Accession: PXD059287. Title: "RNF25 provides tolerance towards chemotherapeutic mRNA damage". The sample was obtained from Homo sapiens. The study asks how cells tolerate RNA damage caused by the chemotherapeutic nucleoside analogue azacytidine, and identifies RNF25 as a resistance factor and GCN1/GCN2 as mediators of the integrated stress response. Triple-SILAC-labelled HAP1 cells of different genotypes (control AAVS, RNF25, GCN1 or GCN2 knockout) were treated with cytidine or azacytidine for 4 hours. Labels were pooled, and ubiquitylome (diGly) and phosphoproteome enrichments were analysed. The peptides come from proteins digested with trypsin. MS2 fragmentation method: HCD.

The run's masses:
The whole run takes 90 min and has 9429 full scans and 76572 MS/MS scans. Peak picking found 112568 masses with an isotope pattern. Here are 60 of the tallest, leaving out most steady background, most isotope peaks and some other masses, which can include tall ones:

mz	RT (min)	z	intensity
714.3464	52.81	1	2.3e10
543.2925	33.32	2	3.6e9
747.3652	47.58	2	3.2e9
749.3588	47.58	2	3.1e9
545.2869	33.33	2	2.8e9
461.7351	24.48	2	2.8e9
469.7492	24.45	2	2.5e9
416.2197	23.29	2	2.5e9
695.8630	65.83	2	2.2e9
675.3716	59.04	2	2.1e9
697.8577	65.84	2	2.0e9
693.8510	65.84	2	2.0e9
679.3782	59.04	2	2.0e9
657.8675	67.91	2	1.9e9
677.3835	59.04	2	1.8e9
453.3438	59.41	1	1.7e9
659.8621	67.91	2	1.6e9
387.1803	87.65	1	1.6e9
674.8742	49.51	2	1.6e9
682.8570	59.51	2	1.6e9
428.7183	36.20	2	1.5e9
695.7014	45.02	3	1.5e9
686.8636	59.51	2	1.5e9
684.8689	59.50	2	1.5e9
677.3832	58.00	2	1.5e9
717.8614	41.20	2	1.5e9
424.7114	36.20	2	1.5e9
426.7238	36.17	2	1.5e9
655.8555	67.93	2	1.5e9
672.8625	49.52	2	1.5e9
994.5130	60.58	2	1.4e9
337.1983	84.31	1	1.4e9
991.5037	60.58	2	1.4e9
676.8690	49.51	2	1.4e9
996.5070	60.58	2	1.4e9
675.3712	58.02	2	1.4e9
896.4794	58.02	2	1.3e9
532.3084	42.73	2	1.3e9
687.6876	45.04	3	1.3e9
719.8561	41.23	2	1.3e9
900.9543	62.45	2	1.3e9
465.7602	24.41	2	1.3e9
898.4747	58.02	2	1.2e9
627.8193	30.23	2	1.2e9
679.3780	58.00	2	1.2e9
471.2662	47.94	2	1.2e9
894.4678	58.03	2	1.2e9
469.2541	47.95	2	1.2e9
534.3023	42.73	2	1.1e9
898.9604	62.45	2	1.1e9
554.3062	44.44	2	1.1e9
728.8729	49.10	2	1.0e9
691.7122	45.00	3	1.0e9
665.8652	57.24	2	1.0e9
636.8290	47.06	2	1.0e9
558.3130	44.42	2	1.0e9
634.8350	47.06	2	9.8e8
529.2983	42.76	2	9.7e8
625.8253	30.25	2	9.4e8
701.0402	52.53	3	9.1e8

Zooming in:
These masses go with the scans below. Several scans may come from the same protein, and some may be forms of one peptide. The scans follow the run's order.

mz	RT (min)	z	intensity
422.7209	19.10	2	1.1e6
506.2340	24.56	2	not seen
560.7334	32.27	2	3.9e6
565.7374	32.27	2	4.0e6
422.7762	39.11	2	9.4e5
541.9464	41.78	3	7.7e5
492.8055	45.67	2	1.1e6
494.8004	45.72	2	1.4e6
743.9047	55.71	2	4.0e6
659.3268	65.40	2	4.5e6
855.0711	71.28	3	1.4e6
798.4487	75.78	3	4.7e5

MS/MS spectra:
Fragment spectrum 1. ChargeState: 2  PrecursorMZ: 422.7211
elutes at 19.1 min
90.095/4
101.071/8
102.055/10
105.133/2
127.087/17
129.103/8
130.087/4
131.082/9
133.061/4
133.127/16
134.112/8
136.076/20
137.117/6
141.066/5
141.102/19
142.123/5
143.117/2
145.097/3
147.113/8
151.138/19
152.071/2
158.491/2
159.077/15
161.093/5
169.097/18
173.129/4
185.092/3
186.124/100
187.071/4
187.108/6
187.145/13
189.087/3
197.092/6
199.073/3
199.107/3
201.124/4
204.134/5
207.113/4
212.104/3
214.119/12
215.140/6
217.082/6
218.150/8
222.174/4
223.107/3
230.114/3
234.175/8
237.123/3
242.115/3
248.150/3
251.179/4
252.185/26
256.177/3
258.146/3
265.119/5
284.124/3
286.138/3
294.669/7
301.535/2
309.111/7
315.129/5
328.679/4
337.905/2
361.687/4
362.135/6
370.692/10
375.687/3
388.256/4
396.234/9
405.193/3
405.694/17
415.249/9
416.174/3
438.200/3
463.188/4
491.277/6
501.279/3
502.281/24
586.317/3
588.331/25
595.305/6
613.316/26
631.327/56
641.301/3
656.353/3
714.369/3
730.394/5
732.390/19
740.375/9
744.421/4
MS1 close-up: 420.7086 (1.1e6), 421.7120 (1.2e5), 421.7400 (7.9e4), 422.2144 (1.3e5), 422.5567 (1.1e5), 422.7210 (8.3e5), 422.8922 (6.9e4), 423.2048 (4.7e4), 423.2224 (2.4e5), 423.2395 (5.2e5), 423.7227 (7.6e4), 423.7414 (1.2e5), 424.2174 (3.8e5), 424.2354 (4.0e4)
Fragment matches: {"151.138": "y1+", "252.185": "y2+", "415.249": "y3+", "502.281": "y4+", "631.327": "y5+", "730.394": "y6+", "214.119": "b2+", "133.127": "y1-H2O+", "134.112": "y1-NH3+", "234.175": "y2-H2O+", "613.316": "y5-H2O+", "197.092": "b2-NH3+", "186.124": "a2+", "189.087": "internal ES-CO", "199.073": "internal ES-H2O", "217.082": "internal ES", "237.123": "internal YT-CO", "265.119": "internal YT", "102.055": "imm. E", "136.076": "imm. Y"}
Plausible peptides: {"NVESYTK[Label:2H(4)]": 0.99}

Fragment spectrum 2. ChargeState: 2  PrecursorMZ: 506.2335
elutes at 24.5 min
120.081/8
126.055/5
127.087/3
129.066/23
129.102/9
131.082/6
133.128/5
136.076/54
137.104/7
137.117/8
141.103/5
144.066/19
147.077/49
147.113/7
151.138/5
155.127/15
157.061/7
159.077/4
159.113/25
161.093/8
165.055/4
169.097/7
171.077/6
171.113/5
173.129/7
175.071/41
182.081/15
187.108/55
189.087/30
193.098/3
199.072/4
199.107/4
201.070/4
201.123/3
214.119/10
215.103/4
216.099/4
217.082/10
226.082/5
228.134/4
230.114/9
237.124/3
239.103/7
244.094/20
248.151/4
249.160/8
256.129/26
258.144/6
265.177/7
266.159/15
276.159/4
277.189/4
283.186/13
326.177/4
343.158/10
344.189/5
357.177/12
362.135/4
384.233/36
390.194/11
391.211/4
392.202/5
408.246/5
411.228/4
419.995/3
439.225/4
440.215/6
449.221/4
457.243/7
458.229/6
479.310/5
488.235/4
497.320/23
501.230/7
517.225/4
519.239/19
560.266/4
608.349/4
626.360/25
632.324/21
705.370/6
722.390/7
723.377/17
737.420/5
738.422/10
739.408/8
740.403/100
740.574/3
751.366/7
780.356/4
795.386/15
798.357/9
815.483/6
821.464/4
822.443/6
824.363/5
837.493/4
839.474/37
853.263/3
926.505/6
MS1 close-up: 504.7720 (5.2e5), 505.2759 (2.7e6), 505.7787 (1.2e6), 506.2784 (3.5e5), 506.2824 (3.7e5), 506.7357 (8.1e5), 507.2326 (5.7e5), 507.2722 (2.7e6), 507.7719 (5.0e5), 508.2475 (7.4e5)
Fragment matches: {"147.113": "y1+", "276.159": "y2+", "390.194": "y3+", "519.239": "y4+", "632.324": "y5+", "795.386": "y6+", "217.082": "b2+", "129.102": "y1-H2O+", "258.144": "y2-H2O+", "501.230": "y4-H2O+", "440.215": "y7-NH3++", "199.072": "b2-H2O+", "362.135": "b3-H2O+", "189.087": "a2+", "136.076": "imm. Y"}
Plausible peptides: {"DTYIENEK": 0.99}

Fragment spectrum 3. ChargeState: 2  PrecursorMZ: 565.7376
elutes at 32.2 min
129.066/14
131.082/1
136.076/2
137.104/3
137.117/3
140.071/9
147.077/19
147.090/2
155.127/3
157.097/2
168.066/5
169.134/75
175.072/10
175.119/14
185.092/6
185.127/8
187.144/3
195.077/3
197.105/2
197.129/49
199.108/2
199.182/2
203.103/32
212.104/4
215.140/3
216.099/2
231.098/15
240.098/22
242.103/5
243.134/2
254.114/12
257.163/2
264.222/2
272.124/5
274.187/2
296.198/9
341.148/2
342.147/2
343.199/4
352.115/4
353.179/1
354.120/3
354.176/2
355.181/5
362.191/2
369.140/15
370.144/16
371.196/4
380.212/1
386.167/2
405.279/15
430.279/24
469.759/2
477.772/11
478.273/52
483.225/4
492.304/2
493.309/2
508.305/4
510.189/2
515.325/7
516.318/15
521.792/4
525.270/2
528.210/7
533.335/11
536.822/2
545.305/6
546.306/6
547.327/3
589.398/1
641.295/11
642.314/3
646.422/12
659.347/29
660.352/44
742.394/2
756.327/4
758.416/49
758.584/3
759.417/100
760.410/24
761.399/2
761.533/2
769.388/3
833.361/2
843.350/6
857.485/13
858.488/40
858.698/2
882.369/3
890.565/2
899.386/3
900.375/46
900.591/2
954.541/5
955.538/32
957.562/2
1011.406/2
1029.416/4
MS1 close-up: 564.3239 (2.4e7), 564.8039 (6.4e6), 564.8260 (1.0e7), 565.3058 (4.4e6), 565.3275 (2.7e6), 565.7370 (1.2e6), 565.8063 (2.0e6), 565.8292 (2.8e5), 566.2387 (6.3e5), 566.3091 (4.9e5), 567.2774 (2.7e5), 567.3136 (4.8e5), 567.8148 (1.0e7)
Fragment matches: {"185.127": "y1+", "528.210": "y3+", "641.295": "y4+", "756.327": "y5+", "843.350": "y6+", "900.375": "y7+", "1029.416": "y8+", "231.098": "b2+", "882.369": "y7-H2O+", "1011.406": "y8-H2O+", "203.103": "a2+"}
Plausible peptides: {"TEGSDLC[+125.0477]DR[+10.0083]": 0.90}

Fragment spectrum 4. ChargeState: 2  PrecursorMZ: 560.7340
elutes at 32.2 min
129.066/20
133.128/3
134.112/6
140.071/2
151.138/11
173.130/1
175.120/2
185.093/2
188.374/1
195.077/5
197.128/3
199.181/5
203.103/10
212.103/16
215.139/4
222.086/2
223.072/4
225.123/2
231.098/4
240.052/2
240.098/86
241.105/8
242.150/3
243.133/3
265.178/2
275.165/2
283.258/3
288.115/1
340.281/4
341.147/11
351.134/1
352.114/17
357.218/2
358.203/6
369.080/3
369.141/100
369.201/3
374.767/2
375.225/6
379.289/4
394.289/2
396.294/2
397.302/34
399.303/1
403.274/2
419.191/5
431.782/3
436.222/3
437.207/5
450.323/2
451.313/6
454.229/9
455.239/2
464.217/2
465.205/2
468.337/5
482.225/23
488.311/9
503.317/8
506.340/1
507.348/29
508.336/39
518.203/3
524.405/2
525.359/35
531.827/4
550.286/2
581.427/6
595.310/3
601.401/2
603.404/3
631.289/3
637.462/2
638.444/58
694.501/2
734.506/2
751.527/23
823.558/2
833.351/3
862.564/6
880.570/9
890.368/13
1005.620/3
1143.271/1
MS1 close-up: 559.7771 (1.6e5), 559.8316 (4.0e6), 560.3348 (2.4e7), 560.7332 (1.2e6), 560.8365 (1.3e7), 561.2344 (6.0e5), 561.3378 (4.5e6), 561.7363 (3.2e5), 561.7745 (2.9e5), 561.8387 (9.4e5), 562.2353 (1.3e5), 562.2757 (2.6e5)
Relative to scan 3, the neutral mass is about 10.01 Da lighter. Recurring here: scan 3's b2+. Shifted by that mass: scan 3's y1+ to 175.120, y3+ to 518.203, y4+ to 631.289, y6+ to 833.351, y7+ to 890.368.
Fragment matches: {"175.120": "y1+", "518.203": "y3+", "631.289": "y4+", "833.351": "y6+", "890.368": "y7+", "231.098": "b2+", "288.115": "b3+", "203.103": "a2+"}
Plausible peptides: {"TEGSDLC[+125.0477]DR": 0.90}

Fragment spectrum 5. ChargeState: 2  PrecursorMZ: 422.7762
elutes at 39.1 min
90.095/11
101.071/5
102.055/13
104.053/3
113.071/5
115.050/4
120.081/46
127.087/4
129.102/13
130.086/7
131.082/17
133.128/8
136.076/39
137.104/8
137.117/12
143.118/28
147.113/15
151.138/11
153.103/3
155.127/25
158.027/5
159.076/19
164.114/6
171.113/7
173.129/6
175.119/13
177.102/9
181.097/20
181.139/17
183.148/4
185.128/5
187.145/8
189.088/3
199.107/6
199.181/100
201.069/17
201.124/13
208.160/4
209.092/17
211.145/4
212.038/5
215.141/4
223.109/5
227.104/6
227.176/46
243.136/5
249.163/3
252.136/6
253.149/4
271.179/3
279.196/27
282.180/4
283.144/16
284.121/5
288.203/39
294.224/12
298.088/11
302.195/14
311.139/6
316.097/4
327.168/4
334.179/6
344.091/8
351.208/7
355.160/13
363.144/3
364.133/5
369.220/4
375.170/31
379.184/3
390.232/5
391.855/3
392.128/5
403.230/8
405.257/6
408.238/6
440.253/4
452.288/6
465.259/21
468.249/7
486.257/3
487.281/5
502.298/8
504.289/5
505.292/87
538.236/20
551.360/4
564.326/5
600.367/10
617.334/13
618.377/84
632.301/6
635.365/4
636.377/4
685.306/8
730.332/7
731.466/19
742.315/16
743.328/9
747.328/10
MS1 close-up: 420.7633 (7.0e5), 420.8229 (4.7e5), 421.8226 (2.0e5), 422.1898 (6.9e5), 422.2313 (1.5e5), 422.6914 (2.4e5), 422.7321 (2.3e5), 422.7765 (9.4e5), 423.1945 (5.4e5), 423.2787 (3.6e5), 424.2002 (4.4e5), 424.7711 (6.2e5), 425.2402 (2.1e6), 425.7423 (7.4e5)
Fragment matches: {"151.138": "y1+", "279.196": "y3+", "408.238": "y4+", "505.292": "y5+", "253.149": "y5++", "618.377": "y6+", "731.466": "y7+", "227.176": "b2+", "133.128": "y1-H2O+", "390.232": "y4-H2O+", "487.281": "y5-H2O+", "600.367": "y6-H2O+", "199.181": "a2+", "355.160": "internal PEGA", "102.055": "imm. E"}
Plausible peptides: {"IILPEGAK[Label:2H(4)]": 0.99}

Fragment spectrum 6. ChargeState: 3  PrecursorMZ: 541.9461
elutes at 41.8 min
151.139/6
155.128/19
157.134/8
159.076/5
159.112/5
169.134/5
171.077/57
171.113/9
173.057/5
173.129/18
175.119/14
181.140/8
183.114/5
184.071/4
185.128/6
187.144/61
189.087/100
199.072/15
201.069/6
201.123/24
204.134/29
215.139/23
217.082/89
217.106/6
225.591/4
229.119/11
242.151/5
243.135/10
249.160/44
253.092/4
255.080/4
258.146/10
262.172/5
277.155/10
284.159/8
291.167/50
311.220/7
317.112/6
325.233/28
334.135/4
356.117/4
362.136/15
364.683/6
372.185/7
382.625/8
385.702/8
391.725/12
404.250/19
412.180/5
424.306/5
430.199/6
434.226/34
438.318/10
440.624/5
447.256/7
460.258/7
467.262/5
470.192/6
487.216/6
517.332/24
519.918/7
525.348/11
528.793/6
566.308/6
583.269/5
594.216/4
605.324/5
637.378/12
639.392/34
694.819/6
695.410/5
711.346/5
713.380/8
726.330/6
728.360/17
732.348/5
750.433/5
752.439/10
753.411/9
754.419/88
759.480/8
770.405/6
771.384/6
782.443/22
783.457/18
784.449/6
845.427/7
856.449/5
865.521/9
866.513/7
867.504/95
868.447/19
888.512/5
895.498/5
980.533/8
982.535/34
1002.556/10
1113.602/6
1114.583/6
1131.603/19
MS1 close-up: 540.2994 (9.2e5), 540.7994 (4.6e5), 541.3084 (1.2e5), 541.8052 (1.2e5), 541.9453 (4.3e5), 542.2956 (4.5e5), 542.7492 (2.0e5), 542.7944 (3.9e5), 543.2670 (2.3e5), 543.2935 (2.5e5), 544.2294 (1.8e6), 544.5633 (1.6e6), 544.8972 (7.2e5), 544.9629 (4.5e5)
Relative to scan 2, this peptide measures about 612.36 Da heavier. Recurring here: that scan's b2+. Moved by the same mass: that scan's y1+ to 759.480 (y6+ here), y2+ to 888.512 (y7+ here), y3+ to 1002.556 (y8+ here), y4+ to 1131.603 (y9+ here).
Fragment matches: {"204.134": "y2+", "291.167": "y3+", "404.250": "y4+", "517.332": "y5+", "759.480": "y6+", "888.512": "y7+", "1002.556": "y8+", "1131.603": "y9+", "566.308": "y9++", "217.082": "b2+", "1113.602": "y9-H2O+", "1114.583": "y9-NH3+", "199.072": "b2-H2O+", "362.136": "b3-H2O+", "189.087": "a2+", "258.146": "internal ISG"}
Plausible peptides: {"DTYIENEK[GG]LISGK": 0.99}

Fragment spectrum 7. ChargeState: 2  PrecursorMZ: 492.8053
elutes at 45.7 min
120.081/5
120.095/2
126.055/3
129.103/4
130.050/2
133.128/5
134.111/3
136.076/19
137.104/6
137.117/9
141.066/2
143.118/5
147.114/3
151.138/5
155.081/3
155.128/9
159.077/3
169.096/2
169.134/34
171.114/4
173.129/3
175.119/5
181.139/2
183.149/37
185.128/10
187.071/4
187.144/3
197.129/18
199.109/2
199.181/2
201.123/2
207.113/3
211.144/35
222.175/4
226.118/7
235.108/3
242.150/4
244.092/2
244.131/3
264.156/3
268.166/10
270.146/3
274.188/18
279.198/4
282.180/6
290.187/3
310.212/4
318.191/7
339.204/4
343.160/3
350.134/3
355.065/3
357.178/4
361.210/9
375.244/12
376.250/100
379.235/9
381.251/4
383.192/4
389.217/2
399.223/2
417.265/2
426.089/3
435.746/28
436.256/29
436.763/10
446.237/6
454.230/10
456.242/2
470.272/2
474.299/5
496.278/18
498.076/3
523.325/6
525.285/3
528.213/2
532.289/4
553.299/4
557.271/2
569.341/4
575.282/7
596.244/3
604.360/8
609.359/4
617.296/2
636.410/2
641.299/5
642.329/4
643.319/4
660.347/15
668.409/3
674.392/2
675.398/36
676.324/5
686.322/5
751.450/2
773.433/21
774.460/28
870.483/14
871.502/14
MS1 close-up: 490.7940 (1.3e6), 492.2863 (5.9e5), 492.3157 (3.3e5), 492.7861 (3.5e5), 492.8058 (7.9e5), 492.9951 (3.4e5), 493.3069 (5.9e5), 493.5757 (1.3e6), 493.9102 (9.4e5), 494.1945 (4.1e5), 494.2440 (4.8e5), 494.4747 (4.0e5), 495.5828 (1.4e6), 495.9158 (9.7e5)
Fragment matches: {"151.138": "y1+", "222.175": "y2+", "279.198": "y3+", "376.250": "y4+", "604.360": "y6+", "675.398": "y7+", "774.460": "y8+", "211.144": "b2+", "310.212": "b3+", "381.251": "b4+", "609.359": "b6+", "133.128": "y1-H2O+", "134.111": "y1-NH3+", "183.149": "a2+", "226.118": "internal PGA", "268.166": "internal PVA", "383.192": "internal LDPG", "399.223": "internal VALD", "496.278": "internal PVALD"}
Plausible peptides: {"LPVALDPGAK[Label:2H(4)]": 0.99}

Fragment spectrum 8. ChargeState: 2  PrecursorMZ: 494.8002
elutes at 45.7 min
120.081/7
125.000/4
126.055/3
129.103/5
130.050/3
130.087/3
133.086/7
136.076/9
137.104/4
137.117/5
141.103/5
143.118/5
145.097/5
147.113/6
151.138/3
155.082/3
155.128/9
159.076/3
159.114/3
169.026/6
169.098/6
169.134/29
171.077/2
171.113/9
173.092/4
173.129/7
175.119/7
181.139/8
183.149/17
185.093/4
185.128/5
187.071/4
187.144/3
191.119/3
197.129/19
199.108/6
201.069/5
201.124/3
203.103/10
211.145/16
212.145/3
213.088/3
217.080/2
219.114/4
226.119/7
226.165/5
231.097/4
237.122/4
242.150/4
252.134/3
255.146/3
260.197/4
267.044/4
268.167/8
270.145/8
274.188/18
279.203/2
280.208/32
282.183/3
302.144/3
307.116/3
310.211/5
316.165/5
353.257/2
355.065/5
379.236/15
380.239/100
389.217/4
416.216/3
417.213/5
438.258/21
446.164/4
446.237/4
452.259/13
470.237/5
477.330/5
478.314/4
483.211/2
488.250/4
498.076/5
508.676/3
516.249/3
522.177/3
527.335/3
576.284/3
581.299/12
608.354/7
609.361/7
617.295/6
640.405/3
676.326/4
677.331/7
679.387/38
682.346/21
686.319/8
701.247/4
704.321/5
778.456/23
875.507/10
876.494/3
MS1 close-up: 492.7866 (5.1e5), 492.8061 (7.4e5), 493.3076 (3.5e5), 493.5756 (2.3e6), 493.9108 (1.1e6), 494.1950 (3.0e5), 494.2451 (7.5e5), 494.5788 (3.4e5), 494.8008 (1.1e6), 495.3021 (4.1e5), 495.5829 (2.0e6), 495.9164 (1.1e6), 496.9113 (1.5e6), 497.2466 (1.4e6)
Compared with scan 7, this peptide measures about 3.99 Da heavier. Recurring here: that scan's b2+, b3+ and b6+. Shifted by that mass: that scan's y1+ to 155.128, y2+ to 226.165, y4+ to 380.239, y6+ to 608.354, y7+ to 679.387.
Fragment matches: {"155.128": "y1+", "226.165": "y2+", "380.239": "y4+", "608.354": "y6+", "679.387": "y7+", "778.456": "y8+", "875.507": "y9+", "438.258": "y9++", "211.145": "b2+", "310.211": "b3+", "609.361": "b6+", "137.117": "y1-H2O+", "183.149": "a2+", "226.119": "internal PGA", "268.167": "internal PVA"}
Plausible peptides: {"LPVALDPGAK[Label:13C(6)15N(2)]": 0.99}

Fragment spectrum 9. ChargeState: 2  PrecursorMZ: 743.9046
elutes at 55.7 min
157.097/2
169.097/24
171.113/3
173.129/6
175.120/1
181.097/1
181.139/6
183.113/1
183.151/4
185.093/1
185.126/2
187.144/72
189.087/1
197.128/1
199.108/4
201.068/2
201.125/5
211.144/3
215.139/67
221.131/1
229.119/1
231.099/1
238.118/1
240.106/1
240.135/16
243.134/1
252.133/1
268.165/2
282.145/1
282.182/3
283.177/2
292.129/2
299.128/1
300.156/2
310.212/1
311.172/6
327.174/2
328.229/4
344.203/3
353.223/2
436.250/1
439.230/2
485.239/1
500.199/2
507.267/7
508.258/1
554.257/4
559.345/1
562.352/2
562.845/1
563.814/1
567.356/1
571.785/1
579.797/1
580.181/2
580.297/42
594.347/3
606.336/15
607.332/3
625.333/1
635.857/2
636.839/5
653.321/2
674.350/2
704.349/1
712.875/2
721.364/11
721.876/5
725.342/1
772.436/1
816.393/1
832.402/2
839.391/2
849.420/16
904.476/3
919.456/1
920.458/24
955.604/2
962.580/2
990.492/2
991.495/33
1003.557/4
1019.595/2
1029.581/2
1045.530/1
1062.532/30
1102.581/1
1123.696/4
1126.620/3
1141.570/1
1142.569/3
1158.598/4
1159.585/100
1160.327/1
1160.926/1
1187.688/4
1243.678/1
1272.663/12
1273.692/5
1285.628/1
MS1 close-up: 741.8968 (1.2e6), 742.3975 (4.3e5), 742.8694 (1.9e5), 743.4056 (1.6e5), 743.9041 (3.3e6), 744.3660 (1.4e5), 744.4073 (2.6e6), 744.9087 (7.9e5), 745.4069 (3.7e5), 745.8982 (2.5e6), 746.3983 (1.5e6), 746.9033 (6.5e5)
Fragment matches: {"181.139": "y1+", "344.203": "y2+", "507.267": "y3+", "606.336": "y4+", "721.364": "y5+", "849.420": "y6+", "920.458": "y7+", "991.495": "y8+", "1062.532": "y9+", "1159.585": "y10+", "580.297": "y10++", "1272.663": "y11+", "636.839": "y11++", "215.139": "b2+", "567.356": "b6+", "327.174": "y2-NH3+", "832.402": "y6-NH3+", "1141.570": "y10-H2O+", "1142.569": "y10-NH3+", "571.785": "y10-NH3++", "197.128": "b2-H2O+", "310.212": "b3-H2O+", "187.144": "a2+", "169.097": "internal PA", "183.151": "internal LP-CO", "211.144": "internal LP", "240.135": "internal PAA", "282.182": "internal LPA", "311.172": "internal PAAA", "439.230": "internal PAAAQ", "554.257": "internal PAAAQD"}
Plausible peptides: {"TILPAAAQDVYYR[Label:13C(6)]": 0.99}

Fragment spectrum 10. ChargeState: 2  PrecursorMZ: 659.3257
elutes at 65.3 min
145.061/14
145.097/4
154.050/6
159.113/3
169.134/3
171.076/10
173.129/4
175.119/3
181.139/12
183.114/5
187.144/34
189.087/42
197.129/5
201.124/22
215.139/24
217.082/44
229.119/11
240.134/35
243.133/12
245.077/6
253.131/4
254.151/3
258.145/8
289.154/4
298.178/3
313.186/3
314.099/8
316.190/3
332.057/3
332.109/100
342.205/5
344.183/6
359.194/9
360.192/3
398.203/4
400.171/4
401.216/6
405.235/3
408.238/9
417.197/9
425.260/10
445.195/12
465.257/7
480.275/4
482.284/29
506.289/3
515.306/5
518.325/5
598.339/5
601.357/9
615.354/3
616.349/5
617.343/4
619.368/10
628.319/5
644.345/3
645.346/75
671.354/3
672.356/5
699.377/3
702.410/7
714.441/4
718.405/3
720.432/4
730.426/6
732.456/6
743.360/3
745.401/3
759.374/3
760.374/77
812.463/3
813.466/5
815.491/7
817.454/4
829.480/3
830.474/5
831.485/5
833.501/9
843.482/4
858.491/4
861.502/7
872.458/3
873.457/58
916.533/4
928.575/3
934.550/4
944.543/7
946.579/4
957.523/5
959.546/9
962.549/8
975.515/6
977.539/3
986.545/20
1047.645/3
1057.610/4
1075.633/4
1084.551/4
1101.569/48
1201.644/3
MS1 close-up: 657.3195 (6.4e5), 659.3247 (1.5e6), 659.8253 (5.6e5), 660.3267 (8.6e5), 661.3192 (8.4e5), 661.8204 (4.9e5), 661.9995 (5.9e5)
Fragment matches: {"181.139": "y1+", "425.260": "y3+", "482.284": "y4+", "645.346": "y5+", "760.374": "y6+", "873.457": "y7+", "986.545": "y8+", "1101.569": "y9+", "217.082": "b2+", "332.109": "b3+", "445.195": "b4+", "408.238": "y3-NH3+", "465.257": "y4-NH3+", "628.319": "y5-NH3+", "1084.551": "y9-NH3+", "314.099": "b3-H2O+", "189.087": "a2+", "417.197": "a4+", "201.124": "internal DL-CO", "229.119": "internal DL", "245.077": "internal ED", "342.205": "internal DLL"}
Plausible peptides: {"SEDLLDYGPFR[Label:13C(6)]": 0.99}

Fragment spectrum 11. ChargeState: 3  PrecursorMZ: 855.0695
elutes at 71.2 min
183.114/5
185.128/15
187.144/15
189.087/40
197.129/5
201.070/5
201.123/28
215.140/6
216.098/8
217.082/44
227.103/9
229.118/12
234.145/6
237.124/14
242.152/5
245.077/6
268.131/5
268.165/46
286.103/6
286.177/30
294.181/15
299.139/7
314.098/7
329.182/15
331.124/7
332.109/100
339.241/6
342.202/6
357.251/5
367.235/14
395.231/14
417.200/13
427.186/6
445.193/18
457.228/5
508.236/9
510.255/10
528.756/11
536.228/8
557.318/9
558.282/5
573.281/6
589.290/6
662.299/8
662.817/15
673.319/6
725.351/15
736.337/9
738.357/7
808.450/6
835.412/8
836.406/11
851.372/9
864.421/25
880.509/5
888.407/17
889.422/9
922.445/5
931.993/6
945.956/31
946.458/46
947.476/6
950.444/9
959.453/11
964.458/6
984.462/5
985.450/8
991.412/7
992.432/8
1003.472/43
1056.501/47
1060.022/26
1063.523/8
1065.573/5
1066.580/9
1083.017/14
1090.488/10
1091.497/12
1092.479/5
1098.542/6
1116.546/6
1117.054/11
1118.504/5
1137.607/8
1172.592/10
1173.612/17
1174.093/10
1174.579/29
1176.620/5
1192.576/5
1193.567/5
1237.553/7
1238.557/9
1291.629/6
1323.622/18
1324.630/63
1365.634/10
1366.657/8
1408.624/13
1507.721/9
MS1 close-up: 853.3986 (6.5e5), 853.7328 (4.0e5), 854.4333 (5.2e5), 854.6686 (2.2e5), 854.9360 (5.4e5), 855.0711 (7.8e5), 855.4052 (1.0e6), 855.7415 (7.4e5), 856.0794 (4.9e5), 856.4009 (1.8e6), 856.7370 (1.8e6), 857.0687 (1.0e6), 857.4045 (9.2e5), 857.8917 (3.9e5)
Compared with scan 10, the neutral mass is about 1245.55 Da heavier. The peaks in common include that scan's b2+, b3+ and b4+.
Fragment matches: {"294.181": "y2+", "395.231": "y3+", "510.255": "y4+", "725.351": "y6+", "888.407": "y7+", "959.453": "y8+", "1056.501": "y9+", "528.756": "y9++", "864.421": "y15++", "945.956": "y16++", "1003.472": "y17++", "1060.022": "y18++", "1116.546": "y19++", "217.082": "b2+", "332.109": "b3+", "445.193": "b4+", "558.282": "b5+", "1408.624": "b12+", "1507.721": "b13+", "314.098": "b3-H2O+", "427.186": "b4-H2O+", "189.087": "a2+", "417.200": "a4+", "268.165": "internal VPA", "331.124": "internal SQD", "342.202": "internal DLL", "457.228": "internal DLLD", "946.458": "y16++ iso1", "1117.054": "y19++ iso1"}
Plausible peptides: {"SEDLLDYGPFRDVPAYSQDTFK": 0.99}

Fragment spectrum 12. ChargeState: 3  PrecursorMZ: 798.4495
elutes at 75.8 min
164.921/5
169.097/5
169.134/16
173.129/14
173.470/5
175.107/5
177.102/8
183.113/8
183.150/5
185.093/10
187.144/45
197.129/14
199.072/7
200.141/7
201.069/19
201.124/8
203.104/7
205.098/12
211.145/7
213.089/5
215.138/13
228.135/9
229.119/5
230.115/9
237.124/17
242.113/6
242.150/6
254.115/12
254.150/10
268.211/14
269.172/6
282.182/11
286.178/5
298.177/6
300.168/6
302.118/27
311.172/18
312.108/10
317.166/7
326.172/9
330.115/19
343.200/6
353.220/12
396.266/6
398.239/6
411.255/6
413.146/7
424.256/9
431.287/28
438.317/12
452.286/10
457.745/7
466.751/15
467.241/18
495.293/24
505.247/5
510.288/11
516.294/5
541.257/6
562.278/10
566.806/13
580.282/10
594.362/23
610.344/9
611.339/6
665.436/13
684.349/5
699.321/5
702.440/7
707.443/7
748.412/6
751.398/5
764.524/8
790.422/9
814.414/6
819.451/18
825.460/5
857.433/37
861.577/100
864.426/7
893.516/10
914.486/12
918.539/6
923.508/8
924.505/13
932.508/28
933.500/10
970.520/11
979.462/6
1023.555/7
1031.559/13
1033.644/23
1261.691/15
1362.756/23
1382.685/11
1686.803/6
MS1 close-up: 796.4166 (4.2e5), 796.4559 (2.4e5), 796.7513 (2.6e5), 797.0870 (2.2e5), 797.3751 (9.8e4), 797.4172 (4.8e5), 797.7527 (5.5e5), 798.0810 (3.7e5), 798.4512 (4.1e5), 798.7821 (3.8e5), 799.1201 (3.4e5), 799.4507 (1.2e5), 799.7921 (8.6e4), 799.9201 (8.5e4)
Fragment matches: nothing assigned
Plausible peptides: unidentified

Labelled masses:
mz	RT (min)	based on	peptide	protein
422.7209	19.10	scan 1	NVESYTK[Label:2H(4)]	RPN1
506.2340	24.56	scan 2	DTYIENEK	RPN1
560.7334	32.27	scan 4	TEGSDLC[+125.0477]DR	RPN1
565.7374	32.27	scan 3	TEGSDLC[+125.0477]DR[+10.0083]	RPN1
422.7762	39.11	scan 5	IILPEGAK[Label:2H(4)]	RPN1
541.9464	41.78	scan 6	DTYIENEK[GG]LISGK	RPN1
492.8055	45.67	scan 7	LPVALDPGAK[Label:2H(4)]	RPN1
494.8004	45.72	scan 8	LPVALDPGAK[Label:13C(6)15N(2)]	RPN1
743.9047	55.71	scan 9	TILPAAAQDVYYR[Label:13C(6)]	RPN1
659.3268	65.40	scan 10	SEDLLDYGPFR[Label:13C(6)]	RPN1
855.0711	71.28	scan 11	SEDLLDYGPFRDVPAYSQDTFK	RPN1
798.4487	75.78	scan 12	no label	-

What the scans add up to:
- Scans 1, 2, 3, 4, 5, 6, 7, 8, 9, 10 and 11: 9 peptides of Dolichyl-diphosphooligosaccharide--protein glycosyltransferase subunit 1 (RPN1, P04843). These scans cover residues 117-126, 181-187, 194-215, 282-294, 372-379, 539-547 and 580-592 of its 607 residues.